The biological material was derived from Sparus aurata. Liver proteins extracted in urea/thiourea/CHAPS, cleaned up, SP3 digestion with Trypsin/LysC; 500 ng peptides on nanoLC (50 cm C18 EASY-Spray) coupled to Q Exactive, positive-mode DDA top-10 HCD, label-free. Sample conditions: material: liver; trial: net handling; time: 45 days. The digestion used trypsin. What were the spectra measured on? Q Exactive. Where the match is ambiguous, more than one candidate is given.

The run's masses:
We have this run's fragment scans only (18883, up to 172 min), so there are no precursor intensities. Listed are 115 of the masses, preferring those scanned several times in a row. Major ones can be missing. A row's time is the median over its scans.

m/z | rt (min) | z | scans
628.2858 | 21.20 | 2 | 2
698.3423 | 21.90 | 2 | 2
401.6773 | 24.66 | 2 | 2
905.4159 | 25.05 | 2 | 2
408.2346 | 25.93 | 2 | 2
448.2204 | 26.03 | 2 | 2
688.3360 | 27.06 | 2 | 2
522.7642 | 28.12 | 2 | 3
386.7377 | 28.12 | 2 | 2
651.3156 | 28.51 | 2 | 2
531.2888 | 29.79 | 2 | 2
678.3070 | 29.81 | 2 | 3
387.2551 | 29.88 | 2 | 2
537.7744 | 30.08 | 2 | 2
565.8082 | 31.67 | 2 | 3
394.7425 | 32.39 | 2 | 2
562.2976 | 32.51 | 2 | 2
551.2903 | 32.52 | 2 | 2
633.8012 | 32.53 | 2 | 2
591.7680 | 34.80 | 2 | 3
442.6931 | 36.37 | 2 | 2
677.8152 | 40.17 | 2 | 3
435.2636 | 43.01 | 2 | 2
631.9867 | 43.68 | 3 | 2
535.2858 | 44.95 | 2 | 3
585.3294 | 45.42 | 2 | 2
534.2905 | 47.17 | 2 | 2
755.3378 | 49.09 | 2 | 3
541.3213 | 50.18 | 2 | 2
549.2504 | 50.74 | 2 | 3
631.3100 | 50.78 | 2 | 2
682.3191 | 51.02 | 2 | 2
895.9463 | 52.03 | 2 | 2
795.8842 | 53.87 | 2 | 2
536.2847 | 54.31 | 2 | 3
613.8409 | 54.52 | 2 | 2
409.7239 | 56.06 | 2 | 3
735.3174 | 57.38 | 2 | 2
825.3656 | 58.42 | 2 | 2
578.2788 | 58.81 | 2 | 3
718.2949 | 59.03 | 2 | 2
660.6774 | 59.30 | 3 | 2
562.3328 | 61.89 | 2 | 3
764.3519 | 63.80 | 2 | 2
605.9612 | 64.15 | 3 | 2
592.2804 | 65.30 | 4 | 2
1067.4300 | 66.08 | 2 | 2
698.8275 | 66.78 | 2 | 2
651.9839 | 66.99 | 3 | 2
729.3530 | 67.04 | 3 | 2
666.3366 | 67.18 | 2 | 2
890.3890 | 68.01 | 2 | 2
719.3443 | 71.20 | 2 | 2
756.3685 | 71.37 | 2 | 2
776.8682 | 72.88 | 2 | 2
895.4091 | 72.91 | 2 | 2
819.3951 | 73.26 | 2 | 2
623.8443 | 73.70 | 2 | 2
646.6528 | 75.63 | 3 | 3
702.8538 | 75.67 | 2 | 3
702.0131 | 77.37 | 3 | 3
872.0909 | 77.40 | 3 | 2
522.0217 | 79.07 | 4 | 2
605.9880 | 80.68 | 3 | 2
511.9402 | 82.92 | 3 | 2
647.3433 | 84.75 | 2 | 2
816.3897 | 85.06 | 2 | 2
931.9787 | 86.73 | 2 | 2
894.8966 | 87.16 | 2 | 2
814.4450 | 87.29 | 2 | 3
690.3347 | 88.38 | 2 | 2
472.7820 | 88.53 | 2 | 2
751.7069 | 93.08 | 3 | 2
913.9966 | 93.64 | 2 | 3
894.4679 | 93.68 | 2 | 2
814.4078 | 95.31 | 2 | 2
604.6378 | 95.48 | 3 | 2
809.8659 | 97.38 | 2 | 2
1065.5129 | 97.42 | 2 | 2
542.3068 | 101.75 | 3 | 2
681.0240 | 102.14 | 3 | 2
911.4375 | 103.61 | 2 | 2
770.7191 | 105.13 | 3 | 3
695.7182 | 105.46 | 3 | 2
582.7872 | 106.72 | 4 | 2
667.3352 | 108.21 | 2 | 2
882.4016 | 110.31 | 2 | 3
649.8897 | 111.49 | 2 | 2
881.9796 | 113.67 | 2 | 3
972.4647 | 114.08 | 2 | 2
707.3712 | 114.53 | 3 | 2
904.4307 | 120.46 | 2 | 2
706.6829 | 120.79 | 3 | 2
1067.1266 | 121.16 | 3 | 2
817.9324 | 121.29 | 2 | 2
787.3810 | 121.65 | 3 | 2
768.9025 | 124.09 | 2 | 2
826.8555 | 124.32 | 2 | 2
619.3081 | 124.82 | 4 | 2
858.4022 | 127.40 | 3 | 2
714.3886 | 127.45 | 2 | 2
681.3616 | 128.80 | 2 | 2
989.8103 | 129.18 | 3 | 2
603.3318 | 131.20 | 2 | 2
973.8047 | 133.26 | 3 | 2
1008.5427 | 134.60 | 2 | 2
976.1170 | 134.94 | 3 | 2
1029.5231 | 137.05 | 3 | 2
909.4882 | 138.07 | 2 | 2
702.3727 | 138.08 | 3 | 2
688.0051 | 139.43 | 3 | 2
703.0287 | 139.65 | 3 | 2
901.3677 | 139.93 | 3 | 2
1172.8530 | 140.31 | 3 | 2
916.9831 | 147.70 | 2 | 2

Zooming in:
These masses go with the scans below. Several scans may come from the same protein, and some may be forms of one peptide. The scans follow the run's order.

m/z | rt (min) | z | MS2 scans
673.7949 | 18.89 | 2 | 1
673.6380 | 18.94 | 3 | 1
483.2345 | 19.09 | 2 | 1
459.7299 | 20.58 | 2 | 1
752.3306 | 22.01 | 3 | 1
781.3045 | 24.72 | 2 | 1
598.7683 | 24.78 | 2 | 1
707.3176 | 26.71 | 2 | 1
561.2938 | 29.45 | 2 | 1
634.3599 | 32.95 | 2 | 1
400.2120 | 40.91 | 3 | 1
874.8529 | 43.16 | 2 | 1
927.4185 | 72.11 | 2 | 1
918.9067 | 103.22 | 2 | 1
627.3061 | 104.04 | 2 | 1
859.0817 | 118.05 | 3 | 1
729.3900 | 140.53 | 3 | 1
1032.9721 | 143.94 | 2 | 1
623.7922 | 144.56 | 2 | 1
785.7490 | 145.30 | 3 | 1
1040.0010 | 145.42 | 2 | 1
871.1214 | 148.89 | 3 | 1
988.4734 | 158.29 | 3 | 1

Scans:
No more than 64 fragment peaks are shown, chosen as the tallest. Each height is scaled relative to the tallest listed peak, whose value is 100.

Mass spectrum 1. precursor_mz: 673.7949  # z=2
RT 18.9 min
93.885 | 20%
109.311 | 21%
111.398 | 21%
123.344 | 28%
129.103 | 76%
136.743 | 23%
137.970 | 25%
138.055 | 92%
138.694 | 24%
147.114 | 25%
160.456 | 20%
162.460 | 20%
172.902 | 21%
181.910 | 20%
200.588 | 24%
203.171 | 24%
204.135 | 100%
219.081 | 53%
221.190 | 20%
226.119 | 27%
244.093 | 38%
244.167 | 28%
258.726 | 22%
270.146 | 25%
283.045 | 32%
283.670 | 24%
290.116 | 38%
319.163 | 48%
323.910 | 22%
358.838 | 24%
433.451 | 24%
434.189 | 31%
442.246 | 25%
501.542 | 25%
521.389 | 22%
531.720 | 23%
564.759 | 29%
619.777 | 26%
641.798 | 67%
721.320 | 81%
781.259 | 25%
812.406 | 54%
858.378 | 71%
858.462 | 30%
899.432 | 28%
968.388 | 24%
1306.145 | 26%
Ions assigned: {"147.11": "y1+ +K", "204.14": "y2+ +G", "319.16": "y3+ +D", "434.19": "y4+ +D", "721.32": "y7+ +GMV", "858.38": "y8+ +H", "564.76": "y11++ +AAQ", "219.08": "b2+ +AM[+15.9949]", "290.12": "b3+ +A", "129.10": "y1-H2O+", "226.12": "b3-CH4SO+", "641.80": "prec-CH4SO++"}
Possible sequences:
1. AM[+15.9949]AAQHGMVDDGK (almost certain, 99%)

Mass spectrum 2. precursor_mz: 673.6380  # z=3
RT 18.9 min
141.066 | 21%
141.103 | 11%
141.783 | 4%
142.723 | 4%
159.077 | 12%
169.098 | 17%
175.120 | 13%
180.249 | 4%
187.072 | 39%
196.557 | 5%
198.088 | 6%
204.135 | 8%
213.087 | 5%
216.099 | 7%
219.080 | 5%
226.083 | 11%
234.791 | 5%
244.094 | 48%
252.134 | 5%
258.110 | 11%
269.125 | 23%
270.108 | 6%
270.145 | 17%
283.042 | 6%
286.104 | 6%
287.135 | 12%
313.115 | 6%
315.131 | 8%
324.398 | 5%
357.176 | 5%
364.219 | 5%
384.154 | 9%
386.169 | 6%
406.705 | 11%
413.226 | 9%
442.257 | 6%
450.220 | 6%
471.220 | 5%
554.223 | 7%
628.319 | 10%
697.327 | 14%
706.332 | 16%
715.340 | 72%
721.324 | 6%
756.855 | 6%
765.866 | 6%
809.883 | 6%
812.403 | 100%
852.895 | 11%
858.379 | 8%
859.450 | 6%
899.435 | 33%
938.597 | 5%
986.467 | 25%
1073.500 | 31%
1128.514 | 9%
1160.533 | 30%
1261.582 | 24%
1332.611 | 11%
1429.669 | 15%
Ions assigned: {"175.12": "y1+ +R", "413.23": "y3+ +TH", "628.32": "y5+ +SQ", "812.40": "y7+ +PS", "406.71": "y7++", "899.44": "y8+ +S", "450.22": "y8++", "986.47": "y9+ +S", "1073.50": "y10+ +S", "1160.53": "y11+ +S", "1261.58": "y12+ +T", "1332.61": "y13+ +A", "1429.67": "y14+ +P", "765.87": "y15++ +T", "852.90": "y17++ +SS", "187.07": "b2+ +AN[+0.9840]", "244.09": "b3+ +G", "315.13": "b4+ +A", "706.33": "y14-H2O++", "756.86": "y15-H2O++", "226.08": "b3-H2O+", "384.15": "b5-H2O+", "159.08": "a2+", "216.10": "a3+", "287.14": "a4+", "141.10": "PA-CO internal", "169.10": "PA internal", "252.13": "TPA-H2O internal", "270.15": "TPA internal", "357.18": "STPA internal"}
Possible sequences:
1. AN[+0.9840]GASSTPATSSSSPSSQTHR (highly likely, 95%)

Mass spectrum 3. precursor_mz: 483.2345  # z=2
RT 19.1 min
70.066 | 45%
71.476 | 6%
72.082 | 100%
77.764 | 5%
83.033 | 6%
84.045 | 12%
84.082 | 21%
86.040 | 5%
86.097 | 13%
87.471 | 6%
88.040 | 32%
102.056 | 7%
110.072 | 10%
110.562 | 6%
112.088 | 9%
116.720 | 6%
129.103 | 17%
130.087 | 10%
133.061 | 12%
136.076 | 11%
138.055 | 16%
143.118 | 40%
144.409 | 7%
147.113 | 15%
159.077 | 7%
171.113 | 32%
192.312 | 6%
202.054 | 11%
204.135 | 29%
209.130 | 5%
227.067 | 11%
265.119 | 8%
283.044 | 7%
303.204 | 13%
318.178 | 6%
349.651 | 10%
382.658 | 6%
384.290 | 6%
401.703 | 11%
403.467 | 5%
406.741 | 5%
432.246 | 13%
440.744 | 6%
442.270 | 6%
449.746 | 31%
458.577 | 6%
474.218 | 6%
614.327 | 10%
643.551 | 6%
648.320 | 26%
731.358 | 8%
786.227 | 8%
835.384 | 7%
Ions assigned: {"147.11": "y1+ +K", "204.14": "y2+ +G", "303.20": "y3+ +V", "432.25": "y4+ +E", "648.32": "y6+ +SE", "171.11": "b2+ +VA", "129.10": "y1-H2O+", "130.09": "y1-NH3+", "731.36": "y7-CH4SO+", "143.12": "a2+", "72.08": "imm(V)", "84.05": "imm(E-H2O)", "84.08": "imm(K-NH3)", "102.06": "imm(E)"}
Possible sequences:
1. VAM[+15.9949]SEEVGK (almost certain, 99%)

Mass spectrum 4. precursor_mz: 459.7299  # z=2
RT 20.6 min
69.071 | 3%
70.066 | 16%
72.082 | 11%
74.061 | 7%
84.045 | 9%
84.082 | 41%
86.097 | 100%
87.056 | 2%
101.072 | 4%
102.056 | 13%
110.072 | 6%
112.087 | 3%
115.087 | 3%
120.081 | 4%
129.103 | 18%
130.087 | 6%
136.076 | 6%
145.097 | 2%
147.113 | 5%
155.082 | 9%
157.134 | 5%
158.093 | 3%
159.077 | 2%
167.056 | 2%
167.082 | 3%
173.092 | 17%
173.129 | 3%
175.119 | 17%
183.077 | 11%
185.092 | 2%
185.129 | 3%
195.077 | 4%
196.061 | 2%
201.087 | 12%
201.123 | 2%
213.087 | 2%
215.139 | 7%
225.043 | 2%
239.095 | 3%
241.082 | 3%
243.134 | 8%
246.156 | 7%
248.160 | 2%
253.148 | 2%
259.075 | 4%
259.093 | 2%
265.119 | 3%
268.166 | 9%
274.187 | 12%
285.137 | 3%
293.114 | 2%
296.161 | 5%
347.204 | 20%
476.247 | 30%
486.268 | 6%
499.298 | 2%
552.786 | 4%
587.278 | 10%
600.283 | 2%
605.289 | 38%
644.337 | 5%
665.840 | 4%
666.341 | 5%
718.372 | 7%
Ions assigned: {"175.12": "y1+ +R", "246.16": "y2+ +A", "347.20": "y3+ +T", "476.25": "y4+ +E", "605.29": "y5+ +E", "718.37": "y6+ +I", "201.09": "b2+ +EA", "158.09": "y1-NH3+", "587.28": "y5-H2O+", "183.08": "b2-H2O+", "296.16": "b3-H2O+", "102.06": "a1+", "173.09": "a2+", "157.13": "AI-CO internal", "185.13": "AI internal", "215.14": "IE-CO internal", "241.08": "EE-H2O internal", "243.13": "IE internal", "259.09": "EE internal", "74.06": "imm(T)", "84.05": "imm(E-H2O)", "86.10": "imm(L/I)", "112.09": "imm(R-NH3)"}
Possible sequences:
1. EAIEETAR (almost certain, 99%)

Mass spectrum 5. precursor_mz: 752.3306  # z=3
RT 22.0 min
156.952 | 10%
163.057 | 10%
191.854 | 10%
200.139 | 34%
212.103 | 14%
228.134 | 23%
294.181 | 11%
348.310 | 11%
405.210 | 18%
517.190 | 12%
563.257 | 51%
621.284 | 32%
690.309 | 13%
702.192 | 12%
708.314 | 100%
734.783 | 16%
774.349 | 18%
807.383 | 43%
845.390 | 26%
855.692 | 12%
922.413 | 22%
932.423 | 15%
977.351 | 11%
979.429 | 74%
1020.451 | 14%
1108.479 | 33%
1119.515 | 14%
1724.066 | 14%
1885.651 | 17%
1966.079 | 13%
Ions assigned: {"405.21": "y3+ +RET", "621.28": "y5+ +SE", "708.31": "y6+ +S", "807.38": "y7+ +V", "922.41": "y8+ +D", "979.43": "y9+ +G", "1108.48": "y10+ +E", "563.26": "b4+", "774.35": "b6+ +PN", "845.39": "b7+ +A", "932.42": "b8+ +S", "690.31": "y6-H2O+", "212.10": "PN internal"}
Possible sequences:
1. YRQDPNASSGAEGDVSSERET (almost certain, 99%)

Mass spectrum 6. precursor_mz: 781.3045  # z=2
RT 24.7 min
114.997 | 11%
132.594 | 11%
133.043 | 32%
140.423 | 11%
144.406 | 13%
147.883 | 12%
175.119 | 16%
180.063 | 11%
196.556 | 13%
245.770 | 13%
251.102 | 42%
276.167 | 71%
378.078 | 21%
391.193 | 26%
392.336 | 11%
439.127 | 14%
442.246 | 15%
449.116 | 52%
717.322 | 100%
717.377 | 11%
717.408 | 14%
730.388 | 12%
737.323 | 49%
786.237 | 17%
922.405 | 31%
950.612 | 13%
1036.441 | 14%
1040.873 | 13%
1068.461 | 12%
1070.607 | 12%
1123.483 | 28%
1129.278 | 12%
Ions assigned: {"175.12": "y1+ +R", "276.17": "y2+ +T", "391.19": "y3+ +D", "737.32": "y6+ +C[+57.0215]SV", "922.41": "y8+ +GQ", "1036.44": "y9+ +N", "1123.48": "y10+ +S", "439.13": "b3+ +DYC[+57.0215]", "251.10": "a2+", "133.04": "imm(C(cam))"}
Possible sequences:
1. DYC[+57.0215]SNGQC[+57.0215]SVDTR (almost certain, 99%)

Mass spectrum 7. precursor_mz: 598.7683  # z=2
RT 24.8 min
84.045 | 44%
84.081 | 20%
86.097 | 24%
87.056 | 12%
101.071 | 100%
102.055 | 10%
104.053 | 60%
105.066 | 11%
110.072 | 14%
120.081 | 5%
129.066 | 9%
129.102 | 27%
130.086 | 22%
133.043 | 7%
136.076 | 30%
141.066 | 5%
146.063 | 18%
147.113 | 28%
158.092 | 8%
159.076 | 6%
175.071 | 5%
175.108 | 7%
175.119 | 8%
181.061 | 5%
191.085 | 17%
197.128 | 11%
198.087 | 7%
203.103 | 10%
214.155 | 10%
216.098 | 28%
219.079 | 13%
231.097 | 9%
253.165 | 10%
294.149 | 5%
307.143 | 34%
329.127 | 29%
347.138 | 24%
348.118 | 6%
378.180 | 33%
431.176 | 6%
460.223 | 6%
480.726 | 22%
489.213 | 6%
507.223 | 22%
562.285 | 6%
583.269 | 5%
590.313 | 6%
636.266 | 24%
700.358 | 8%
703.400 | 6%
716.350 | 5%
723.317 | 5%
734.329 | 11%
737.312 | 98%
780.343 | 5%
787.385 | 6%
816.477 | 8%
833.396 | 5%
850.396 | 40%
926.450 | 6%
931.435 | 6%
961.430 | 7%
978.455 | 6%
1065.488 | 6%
Ions assigned: {"147.11": "y1+ +K", "307.14": "y2+ +C[+57.0215]", "378.18": "y3+ +A", "507.22": "y4+ +E", "636.27": "y5+ +E", "737.31": "y6+ +T", "850.40": "y7+ +I", "978.46": "y8+ +Q", "1065.49": "y9+ +S", "219.08": "b2+ +MS", "347.14": "b3+ +Q", "460.22": "b4+ +I", "129.10": "y1-H2O+", "130.09": "y1-NH3+", "489.21": "y4-H2O+", "961.43": "y8-NH3+", "480.73": "y8-H2O++", "329.13": "b3-H2O+", "191.09": "a2+", "198.09": "SQ-H2O internal", "203.10": "TE-CO internal", "216.10": "SQ internal", "231.10": "TE internal", "431.18": "TEEA internal", "84.05": "imm(E-H2O)", "84.08": "imm(K-NH3)", "86.10": "imm(L/I)", "101.07": "imm(Q)", "102.06": "imm(E)", "104.05": "imm(M)", "133.04": "imm(C(cam))"}
Possible sequences:
1. MSQITEEAC[+57.0215]K (almost certain, 99%)

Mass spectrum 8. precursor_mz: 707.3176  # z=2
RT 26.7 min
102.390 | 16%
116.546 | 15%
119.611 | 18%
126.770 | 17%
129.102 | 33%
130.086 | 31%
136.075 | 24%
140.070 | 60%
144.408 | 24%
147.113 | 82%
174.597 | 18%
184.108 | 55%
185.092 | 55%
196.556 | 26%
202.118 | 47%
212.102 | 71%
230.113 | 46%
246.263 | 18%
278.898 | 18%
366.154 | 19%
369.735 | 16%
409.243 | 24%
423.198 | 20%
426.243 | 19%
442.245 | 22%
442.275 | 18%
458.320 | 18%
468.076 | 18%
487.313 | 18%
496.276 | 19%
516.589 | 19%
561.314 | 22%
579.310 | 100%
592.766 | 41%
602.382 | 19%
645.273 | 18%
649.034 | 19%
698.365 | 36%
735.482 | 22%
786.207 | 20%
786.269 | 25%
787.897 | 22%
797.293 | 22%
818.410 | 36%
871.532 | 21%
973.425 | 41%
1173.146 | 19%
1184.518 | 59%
Ions assigned: {"147.11": "y1+ +K", "409.24": "y3+ +YV", "496.28": "y4+ +S", "698.37": "y6+ +TT", "973.43": "y8+ +C[+57.0215]D", "1184.52": "y10+ +PN", "592.77": "y10++", "230.11": "b2+ +QT", "129.10": "y1-H2O+", "130.09": "y1-NH3+", "579.31": "y5-H2O+", "212.10": "b2-H2O+", "423.20": "b4-H2O+", "202.12": "a2+", "136.08": "imm(Y)"}
Possible sequences:
1. QTPNC[+57.0215]DTTSYVK (almost certain, 99%)

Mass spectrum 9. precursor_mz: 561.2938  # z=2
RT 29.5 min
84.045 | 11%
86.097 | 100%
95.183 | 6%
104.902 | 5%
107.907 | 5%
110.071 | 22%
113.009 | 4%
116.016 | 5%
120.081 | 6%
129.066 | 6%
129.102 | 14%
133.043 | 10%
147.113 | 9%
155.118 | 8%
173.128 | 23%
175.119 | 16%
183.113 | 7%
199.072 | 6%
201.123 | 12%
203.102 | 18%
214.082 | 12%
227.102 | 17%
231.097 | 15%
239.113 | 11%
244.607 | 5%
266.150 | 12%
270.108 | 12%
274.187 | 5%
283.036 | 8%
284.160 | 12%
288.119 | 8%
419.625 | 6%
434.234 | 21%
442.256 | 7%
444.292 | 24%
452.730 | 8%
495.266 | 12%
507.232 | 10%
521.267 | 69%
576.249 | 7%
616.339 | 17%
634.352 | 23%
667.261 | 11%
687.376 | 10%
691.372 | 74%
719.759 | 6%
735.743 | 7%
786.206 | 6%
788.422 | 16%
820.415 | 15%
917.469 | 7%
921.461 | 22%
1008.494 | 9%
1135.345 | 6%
Ions assigned: {"175.12": "y1+ +R", "434.23": "y4+ +GTT", "521.27": "y5+ +S", "634.35": "y6+ +I", "691.37": "y7+ +G", "820.42": "y8+ +E", "921.46": "y9+ +T", "1008.49": "y10+ +S", "201.12": "b2+ +LS", "616.34": "y6-H2O+", "183.11": "b2-H2O+", "284.16": "b3-H2O+", "173.13": "a2+", "203.10": "TT internal", "231.10": "TE internal", "270.11": "TEG-H2O internal", "288.12": "TEG internal", "84.05": "imm(E-H2O)", "86.10": "imm(L/I)"}
Possible sequences:
1. LSTEGISGTTR (almost certain, 99%)

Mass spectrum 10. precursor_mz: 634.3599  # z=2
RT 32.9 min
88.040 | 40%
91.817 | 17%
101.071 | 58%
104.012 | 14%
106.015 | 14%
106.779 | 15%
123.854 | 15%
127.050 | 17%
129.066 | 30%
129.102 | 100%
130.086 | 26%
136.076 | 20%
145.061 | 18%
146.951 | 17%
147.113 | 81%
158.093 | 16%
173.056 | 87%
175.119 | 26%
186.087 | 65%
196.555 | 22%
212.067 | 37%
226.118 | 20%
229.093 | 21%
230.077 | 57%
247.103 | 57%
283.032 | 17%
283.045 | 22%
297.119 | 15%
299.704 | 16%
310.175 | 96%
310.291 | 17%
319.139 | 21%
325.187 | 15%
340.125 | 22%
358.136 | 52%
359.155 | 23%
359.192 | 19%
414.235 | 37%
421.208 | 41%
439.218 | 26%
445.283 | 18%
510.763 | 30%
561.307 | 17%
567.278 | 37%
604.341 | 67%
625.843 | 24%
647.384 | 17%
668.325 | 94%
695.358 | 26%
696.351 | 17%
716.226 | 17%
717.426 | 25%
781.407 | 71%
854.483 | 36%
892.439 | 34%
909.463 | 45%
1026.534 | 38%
Ions assigned: {"175.12": "y1+ +R", "604.34": "y5+", "717.43": "y6+ +I", "854.48": "y7+ +H", "1026.53": "y9+ +GD", "414.24": "b4+", "158.09": "y1-NH3+", "561.31": "y10-H2O++", "625.84": "prec-NH3++", "88.04": "imm(D)"}
Possible sequences:
1. KLGDHITNLTR (highly likely, 90%)
Looks chimeric with: DGGQQLTQEYK [z=2] - y1+ 147.11, b2+ 173.06, b3+ 230.08, y2+ 310.18, b4+ 358.14, y3+ 439.22, y4+ 567.28, y5+ 668.33, y6+ 781.41, y7+ 909.46

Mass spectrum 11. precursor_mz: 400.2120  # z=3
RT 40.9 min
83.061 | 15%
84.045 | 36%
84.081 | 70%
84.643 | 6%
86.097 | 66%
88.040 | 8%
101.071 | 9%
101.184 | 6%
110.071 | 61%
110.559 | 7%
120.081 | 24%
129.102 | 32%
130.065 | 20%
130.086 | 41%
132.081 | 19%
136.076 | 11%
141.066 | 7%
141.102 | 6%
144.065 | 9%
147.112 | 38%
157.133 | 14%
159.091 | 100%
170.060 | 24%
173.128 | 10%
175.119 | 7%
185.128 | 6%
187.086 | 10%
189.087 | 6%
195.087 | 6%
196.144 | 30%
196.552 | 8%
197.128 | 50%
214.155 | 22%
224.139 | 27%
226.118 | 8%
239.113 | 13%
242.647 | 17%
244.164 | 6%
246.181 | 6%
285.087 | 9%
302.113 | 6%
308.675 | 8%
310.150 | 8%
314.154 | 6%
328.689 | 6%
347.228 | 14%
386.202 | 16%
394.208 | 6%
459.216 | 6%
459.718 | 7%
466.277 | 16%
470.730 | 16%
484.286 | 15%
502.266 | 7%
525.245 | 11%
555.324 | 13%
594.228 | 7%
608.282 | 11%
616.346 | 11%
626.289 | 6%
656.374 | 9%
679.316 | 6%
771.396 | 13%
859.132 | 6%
Ions assigned: {"147.11": "y1+ +K", "246.18": "y2+ +V", "347.23": "y3+ +T", "484.29": "y4+ +H", "242.65": "y4++", "555.32": "y5+ +A", "656.37": "y6+ +T", "328.69": "y6++", "771.40": "y7+ +D", "386.20": "y7++", "129.10": "y1-H2O+", "130.09": "y1-NH3+", "466.28": "y4-H2O+", "470.73": "y8-NH3++", "224.14": "b2-H2O+", "525.25": "b4-H2O+", "626.29": "b5-H2O+", "101.07": "a1+", "214.16": "a2+", "394.21": "prec-H2O+++", "239.11": "HT internal", "302.11": "WD internal", "310.15": "TAH internal", "84.05": "imm(Q-NH3)", "84.08": "imm(K-NH3)", "86.10": "imm(L/I)", "88.04": "imm(D)", "110.07": "imm(H)", "159.09": "imm(W)"}
Possible sequences:
1. QLWDTAHTVK (almost certain, 99%)

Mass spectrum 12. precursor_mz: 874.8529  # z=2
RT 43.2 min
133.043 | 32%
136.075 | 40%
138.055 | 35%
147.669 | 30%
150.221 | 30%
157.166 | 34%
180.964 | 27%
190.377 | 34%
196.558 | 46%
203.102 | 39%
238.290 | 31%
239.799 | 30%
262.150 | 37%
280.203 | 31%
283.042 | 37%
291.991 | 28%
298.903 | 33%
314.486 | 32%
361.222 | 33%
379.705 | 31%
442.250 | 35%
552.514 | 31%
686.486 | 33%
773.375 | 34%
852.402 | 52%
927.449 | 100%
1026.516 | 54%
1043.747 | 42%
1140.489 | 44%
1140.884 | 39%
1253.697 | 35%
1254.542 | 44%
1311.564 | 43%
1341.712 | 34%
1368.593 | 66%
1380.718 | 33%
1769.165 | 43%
Ions assigned: {"262.15": "y2+ +SR", "361.22": "y3+ +V", "852.40": "y7+", "1140.49": "y10+ +C[+57.0215]GA", "1254.54": "y12+ +GG", "1311.56": "y13+ +G", "1368.59": "y14+ +G", "133.04": "imm(C(cam))", "136.08": "imm(Y)"}
Possible sequences:
1. YGC[+57.0215]GGGGC[+57.0215]GAC[+57.0215]TVMVSR (highly likely, 90%)

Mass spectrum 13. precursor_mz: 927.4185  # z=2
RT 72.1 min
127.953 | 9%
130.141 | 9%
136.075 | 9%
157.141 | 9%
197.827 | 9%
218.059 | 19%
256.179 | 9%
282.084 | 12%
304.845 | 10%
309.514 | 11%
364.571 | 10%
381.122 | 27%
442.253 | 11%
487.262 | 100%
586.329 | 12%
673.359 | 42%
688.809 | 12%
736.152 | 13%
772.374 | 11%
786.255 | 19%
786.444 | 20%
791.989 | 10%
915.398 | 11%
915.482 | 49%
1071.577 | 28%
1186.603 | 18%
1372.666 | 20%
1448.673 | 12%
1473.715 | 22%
Ions assigned: {"487.26": "y4+", "586.33": "y5+ +V", "673.36": "y6+ +S", "786.44": "y7+ +I", "915.48": "y8+ +E", "1071.58": "y10+ +GV", "1186.60": "y11+ +D", "1372.67": "y13+ +GE", "1473.72": "y14+ +T", "218.06": "b2+ +C[+57.0215]G", "381.12": "b3+ +Y", "136.08": "imm(Y)"}
Possible sequences:
1. C[+57.0215]GYTGEDGVEISVPQSR (almost certain, 99%)

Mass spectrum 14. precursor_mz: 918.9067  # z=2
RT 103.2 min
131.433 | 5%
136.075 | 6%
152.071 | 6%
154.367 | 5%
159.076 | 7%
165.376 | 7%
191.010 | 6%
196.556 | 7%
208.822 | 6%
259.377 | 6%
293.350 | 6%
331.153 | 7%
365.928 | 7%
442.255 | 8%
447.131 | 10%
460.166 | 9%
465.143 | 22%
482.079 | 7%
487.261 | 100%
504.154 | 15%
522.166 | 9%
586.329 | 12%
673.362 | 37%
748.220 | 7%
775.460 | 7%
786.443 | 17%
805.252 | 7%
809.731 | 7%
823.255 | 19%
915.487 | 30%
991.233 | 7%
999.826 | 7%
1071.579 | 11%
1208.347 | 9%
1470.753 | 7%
Relative to scan 13, this peptide measures about 17.02 Da lighter. Shared peaks include that scan's y4+, y5+, y6+, y7+, y8+ and y10+.
Ions assigned: {"487.26": "y4+", "586.33": "y5+ +V", "673.36": "y6+ +S", "786.44": "y7+ +I", "915.49": "y8+ +E", "1071.58": "y10+ +GV", "465.14": "b4+", "522.17": "b5+ +G", "823.26": "b8+ +EDG", "447.13": "b4-H2O+", "504.15": "b5-H2O+", "748.22": "b7-H2O+", "805.25": "b8-H2O+", "159.08": "TG internal", "136.08": "imm(Y)"}
Possible sequences:
1. C[+39.9949]GYTGEDGVEISVPQSR (more likely than not, 70%)

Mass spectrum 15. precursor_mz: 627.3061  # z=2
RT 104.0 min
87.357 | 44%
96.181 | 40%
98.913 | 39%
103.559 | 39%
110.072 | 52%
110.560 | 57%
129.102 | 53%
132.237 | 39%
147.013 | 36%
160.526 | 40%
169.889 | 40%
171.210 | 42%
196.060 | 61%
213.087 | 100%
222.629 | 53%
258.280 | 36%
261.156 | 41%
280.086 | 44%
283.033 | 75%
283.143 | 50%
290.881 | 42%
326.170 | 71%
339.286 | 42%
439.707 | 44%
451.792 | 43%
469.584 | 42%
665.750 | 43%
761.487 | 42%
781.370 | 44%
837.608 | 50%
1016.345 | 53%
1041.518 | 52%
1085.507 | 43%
Ions assigned: {"261.16": "y2+ +NK", "781.37": "y6+", "1041.52": "y8+ +LF", "213.09": "b2+ +DP", "326.17": "b3+ +L", "129.10": "y1-H2O+"}
Possible sequences:
1. DPLFYLEDNK (highly likely, 90%)

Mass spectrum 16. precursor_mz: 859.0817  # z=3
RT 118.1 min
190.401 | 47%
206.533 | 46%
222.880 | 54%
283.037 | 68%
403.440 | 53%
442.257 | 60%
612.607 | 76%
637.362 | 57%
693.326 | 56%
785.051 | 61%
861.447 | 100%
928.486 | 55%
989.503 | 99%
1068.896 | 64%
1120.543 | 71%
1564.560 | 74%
Ions assigned: {"861.45": "y7+", "989.50": "y8+ +Q", "1120.54": "y9+ +M"}
Possible sequences:
1. KPERDEWGSGLEAMQC[+57.0215]ALQLEK (about even, 60%)

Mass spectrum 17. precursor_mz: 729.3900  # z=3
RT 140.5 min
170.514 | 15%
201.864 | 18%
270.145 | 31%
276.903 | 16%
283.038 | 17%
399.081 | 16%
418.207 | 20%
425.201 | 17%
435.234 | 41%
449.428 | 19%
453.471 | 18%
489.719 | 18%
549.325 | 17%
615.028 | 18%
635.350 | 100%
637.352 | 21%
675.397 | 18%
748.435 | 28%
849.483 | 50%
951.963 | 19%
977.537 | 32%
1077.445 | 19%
Ions assigned: {"435.23": "y3+ +PYR", "635.35": "y5+ +SL", "748.44": "y6+ +I", "849.48": "y7+ +T", "977.54": "y8+ +Q", "418.21": "y3-NH3+", "270.15": "PAT internal"}
Possible sequences:
1. LSYPATLNSYVQTISLPYR (highly likely, 90%)

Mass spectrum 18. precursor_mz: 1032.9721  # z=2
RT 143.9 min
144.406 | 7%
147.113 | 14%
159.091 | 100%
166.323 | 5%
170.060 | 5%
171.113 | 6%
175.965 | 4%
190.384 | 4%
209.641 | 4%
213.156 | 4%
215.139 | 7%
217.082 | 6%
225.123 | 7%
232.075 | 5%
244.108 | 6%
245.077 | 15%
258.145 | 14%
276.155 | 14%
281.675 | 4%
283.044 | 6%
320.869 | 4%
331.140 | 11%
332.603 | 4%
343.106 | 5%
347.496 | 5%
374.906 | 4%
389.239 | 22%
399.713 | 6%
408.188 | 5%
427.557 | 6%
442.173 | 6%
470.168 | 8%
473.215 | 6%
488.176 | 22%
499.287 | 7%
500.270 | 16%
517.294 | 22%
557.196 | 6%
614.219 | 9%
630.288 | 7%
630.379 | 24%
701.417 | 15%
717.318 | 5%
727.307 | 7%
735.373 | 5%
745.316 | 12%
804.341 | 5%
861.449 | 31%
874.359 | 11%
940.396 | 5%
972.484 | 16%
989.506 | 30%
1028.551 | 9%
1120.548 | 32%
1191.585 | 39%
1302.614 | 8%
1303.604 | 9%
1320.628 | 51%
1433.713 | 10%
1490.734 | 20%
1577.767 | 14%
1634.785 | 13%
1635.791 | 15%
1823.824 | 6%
Ions assigned: {"147.11": "y1+ +K", "276.16": "y2+ +E", "389.24": "y3+ +L", "517.29": "y4+ +Q", "630.38": "y5+ +L", "701.42": "y6+ +A", "861.45": "y7+ +C[+57.0215]", "989.51": "y8+ +Q", "1120.55": "y9+ +M", "1191.59": "y10+ +A", "1320.63": "y11+ +E", "1433.71": "y12+ +L", "1490.73": "y13+ +G", "1577.77": "y14+ +S", "1634.79": "y15+ +G", "245.08": "b2+ +DE", "488.18": "b4+ +WG", "745.32": "b7+ +SGL", "874.36": "b8+ +E", "258.15": "y2-H2O+", "499.29": "y4-H2O+", "500.27": "y4-NH3+", "972.48": "y8-NH3+", "1302.61": "y11-H2O+", "1303.60": "y11-NH3+", "470.17": "b4-H2O+", "557.20": "b5-H2O+", "614.22": "b6-H2O+", "727.31": "b7-H2O+", "217.08": "a2+", "717.32": "a7+", "171.11": "GL internal", "232.08": "C[+57.0215]A internal", "244.11": "WG internal", "331.14": "WGS internal", "473.22": "QC[+57.0215]AL internal", "159.09": "imm(W)", "1635.79": "y15+ iso1"}
Possible sequences:
1. DEWGSGLEAMQC[+57.0215]ALQLEK (almost certain, 99%)

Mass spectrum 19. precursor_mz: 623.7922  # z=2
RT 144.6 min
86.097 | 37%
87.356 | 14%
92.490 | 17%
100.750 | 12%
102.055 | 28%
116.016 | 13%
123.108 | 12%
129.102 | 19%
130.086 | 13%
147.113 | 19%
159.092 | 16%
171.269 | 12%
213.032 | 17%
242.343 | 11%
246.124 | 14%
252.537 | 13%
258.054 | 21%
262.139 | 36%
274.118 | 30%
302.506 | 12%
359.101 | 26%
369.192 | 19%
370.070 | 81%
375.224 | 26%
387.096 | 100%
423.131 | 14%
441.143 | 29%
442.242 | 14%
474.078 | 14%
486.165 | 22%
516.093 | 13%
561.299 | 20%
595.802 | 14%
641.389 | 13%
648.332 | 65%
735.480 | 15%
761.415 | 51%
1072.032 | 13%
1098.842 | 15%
Ions assigned: {"147.11": "y1+ +K", "262.14": "y2+ +D", "375.22": "y3+ +L", "561.30": "y4+ +W", "648.33": "y5+ +S", "761.42": "y6+ +I", "258.05": "b2+ +C[+57.0215]N[-17.0265]", "387.10": "b3+ +E", "486.17": "b4+ +V", "129.10": "y1-H2O+", "130.09": "y1-NH3+", "370.07": "b3-NH3+", "359.10": "a3+", "246.12": "SW-CO internal", "274.12": "SW internal", "86.10": "imm(L/I)", "102.06": "imm(E)", "159.09": "imm(W)"}
Possible sequences:
1. C[+57.0215]N[-17.0265]EVISWLDK (more likely than not, 75%)

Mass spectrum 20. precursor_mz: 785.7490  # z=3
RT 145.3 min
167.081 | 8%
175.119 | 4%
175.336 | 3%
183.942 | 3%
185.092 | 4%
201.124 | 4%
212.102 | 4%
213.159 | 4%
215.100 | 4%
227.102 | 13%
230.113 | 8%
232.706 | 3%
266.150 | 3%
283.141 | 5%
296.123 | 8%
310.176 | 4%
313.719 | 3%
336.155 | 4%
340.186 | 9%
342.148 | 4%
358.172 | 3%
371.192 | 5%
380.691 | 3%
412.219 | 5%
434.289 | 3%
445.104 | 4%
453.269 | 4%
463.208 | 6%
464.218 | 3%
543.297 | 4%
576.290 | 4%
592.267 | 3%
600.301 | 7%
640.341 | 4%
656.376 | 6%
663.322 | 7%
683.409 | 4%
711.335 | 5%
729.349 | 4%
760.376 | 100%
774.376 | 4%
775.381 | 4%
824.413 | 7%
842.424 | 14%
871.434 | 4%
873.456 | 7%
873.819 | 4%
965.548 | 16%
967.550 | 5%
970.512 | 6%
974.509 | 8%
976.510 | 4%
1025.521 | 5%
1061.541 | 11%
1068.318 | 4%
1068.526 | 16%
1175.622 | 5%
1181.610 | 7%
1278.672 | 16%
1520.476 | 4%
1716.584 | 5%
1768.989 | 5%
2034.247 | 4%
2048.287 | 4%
Ions assigned: {"175.12": "y1+ +R", "463.21": "y4+ +AGC[+57.0215]", "576.29": "y5+ +L", "663.32": "y6+ +S", "760.38": "y7+ +P", "380.69": "y7++", "873.46": "y8+ +L", "974.51": "y9+ +T", "1061.54": "y10+ +S", "600.30": "b5+", "729.35": "b6+ +E", "842.42": "b7+ +L", "1068.53": "b9+ +PE", "1181.61": "b10+ +I", "711.34": "b6-H2O+", "824.41": "b7-H2O+", "167.08": "PS-H2O internal", "185.09": "PS internal", "201.12": "LS internal", "212.10": "TQ-H2O internal", "227.10": "PE internal", "230.11": "TQ internal", "340.19": "ELP internal", "358.17": "TQQ internal", "371.19": "QEL internal", "453.27": "LPEI internal"}
Possible sequences:
1. ELTQQELPEILSTLPSLAGC[+57.0215]R (almost certain, 99%)

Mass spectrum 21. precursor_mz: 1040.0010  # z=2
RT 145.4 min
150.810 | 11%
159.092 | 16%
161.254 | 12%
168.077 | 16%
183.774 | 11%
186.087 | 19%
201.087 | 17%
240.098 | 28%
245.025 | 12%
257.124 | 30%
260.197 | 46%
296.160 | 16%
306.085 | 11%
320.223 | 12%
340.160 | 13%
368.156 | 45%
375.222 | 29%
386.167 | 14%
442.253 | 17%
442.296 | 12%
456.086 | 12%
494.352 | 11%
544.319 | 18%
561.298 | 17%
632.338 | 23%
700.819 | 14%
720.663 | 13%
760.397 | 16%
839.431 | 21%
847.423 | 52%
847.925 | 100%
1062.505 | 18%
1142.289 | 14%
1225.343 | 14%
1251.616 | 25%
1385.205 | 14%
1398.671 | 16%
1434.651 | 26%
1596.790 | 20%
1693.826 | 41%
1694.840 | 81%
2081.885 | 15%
Ions assigned: {"260.20": "y2+ +LK", "375.22": "y3+ +D", "561.30": "y4+ +W", "632.34": "y5+ +A", "760.40": "y6+ +Q", "1251.62": "y10+", "1398.67": "y11+ +F", "1596.79": "y13+ +PT", "1693.83": "y14+ +P", "847.42": "y14++", "186.09": "b2+ +QG", "257.12": "b3+ +A", "386.17": "b4+ +E", "168.08": "b2-H2O+", "240.10": "b3-NH3+", "368.16": "b4-H2O+", "201.09": "AE internal", "296.16": "PPT internal", "159.09": "imm(W)", "847.93": "y14++ iso1", "1694.84": "y14+ iso1"}
Possible sequences:
1. QGAEPPTFTGWFQAWDLK (almost certain, 99%)

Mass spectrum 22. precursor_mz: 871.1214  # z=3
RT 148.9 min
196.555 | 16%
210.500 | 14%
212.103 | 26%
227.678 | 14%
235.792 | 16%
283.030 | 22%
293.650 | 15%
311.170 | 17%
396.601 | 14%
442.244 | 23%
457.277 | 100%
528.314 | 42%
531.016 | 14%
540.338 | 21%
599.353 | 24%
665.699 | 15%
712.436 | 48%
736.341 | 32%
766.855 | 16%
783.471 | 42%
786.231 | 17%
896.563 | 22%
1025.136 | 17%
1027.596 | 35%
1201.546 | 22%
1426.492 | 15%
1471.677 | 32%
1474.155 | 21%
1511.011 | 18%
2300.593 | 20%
Ions assigned: {"457.28": "y4+", "528.31": "y5+ +A", "599.35": "y6+ +A", "712.44": "y7+ +L", "783.47": "y8+ +A", "896.56": "y9+ +L", "1027.60": "y10+ +M", "540.34": "b5+", "1201.55": "b11+", "1471.68": "b14+ +AQA", "212.10": "PN internal", "311.17": "PNV internal"}
Possible sequences:
1. LLVDVDC[+57.0215]GVDDAQAIMLALAAPNVK (highly likely, 90%)

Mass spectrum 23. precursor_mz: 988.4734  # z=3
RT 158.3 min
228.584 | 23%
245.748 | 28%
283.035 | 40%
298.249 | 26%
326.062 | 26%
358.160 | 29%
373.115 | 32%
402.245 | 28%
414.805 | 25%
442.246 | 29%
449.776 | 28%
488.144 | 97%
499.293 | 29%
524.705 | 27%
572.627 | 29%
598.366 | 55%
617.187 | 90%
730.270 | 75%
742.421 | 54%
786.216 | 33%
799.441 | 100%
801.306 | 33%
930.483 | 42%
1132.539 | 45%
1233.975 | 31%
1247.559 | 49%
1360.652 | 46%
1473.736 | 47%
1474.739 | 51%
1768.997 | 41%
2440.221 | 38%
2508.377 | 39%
Ions assigned: {"402.25": "y3+ +QVR", "598.37": "y5+ +PV", "742.42": "y7+ +GS", "799.44": "y8+ +G", "930.48": "y9+ +M", "1132.54": "y11+ +DS", "1247.56": "y12+ +D", "1360.65": "y13+ +L", "1473.74": "y14+ +L", "373.12": "b3+ +C[+57.0215]TQ[-17.0265]", "488.14": "b4+ +D", "617.19": "b5+ +E", "730.27": "b6+ +L", "801.31": "b7+ +A", "358.16": "DEL internal", "1474.74": "y14+ iso1"}
Possible sequences:
1. C[+57.0215]TQ[-17.0265]DELAASAFLTVLLDDSMGGSPVQVR (more likely than not, 70%)

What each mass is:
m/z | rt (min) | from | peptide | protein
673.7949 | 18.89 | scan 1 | AM[+15.9949]AAQHGMVDDGK | scinlb
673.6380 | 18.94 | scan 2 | AN[+0.9840]GASSTPATSSSSPSSQTHR | PLIN2
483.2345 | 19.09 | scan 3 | VAM[+15.9949]SEEVGK | PLPBP
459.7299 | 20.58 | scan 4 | EAIEETAR | PYGL
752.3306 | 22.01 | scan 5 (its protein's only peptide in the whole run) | YRQDPNASSGAEGDVSSERET | DTD1 (rests on one peptide)
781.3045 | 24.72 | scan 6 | DYC[+57.0215]SNGQC[+57.0215]SVDTR | LRP1
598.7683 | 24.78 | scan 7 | MSQITEEAC[+57.0215]K | Zgc:162297 (A0A671U2T2)
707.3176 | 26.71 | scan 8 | QTPNC[+57.0215]DTTSYVK | a variant or close relative of Complement C3-like (A0A671YQN5)
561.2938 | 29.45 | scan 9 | LSTEGISGTTR | Cytochrome P450, family 2, subfamily N, polypeptide 13 (A0A671VYZ4)
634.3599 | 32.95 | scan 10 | KLGDHITNLTR | Ferritin (A0A671X9N9)
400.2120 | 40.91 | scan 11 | QLWDTAHTVK | GYS2
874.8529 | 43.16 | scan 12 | YGC[+57.0215]GGGGC[+57.0215]GAC[+57.0215]TVMVSR | Xanthine dehydrogenase/oxidase (A0A671YSL1)
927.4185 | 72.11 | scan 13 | C[+57.0215]GYTGEDGVEISVPQSR | AMT
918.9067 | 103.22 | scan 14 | C[+39.9949]GYTGEDGVEISVPQSR (uncertain) | AMT, if the peptide is right
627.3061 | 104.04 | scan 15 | DPLFYLEDNK | long-chain-fatty-acid--CoA ligase (A0A671Y3E7)
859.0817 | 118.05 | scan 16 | KPERDEWGSGLEAMQC[+57.0215]ALQLEK (uncertain) | Ferritin (A0A671X9N9), if the peptide is right
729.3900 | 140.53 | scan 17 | LSYPATLNSYVQTISLPYR | trypsin (A0A671W1D8)
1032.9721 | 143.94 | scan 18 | DEWGSGLEAMQC[+57.0215]ALQLEK | Ferritin (A0A671X9N9)
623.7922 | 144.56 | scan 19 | C[+57.0215]N[-17.0265]EVISWLDK (uncertain) | HSPA8, if the peptide is right
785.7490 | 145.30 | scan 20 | ELTQQELPEILSTLPSLAGC[+57.0215]R | pmt
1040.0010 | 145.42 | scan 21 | QGAEPPTFTGWFQAWDLK | scinlb
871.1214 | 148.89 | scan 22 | LLVDVDC[+57.0215]GVDDAQAIMLALAAPNVK | si:dkey-4e7.3
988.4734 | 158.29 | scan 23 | C[+57.0215]TQ[-17.0265]DELAASAFLTVLLDDSMGGSPVQVR (uncertain) | scinlb, if the peptide is right

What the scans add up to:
- Scans 1 and 21: 2 peptides of Scinderin like b (scinlb, A0A671XSL8). These scans cover residues 403-415 and 716-733 of its 747 residues. Scan 23 may belong here too.
- Scans 10 and 18: 2 peptides of Ferritin (LOC115576013, A0A671X9N9). These scans cover residues 91-108 and 147-157 of its 179 residues. Scan 16 may belong here too.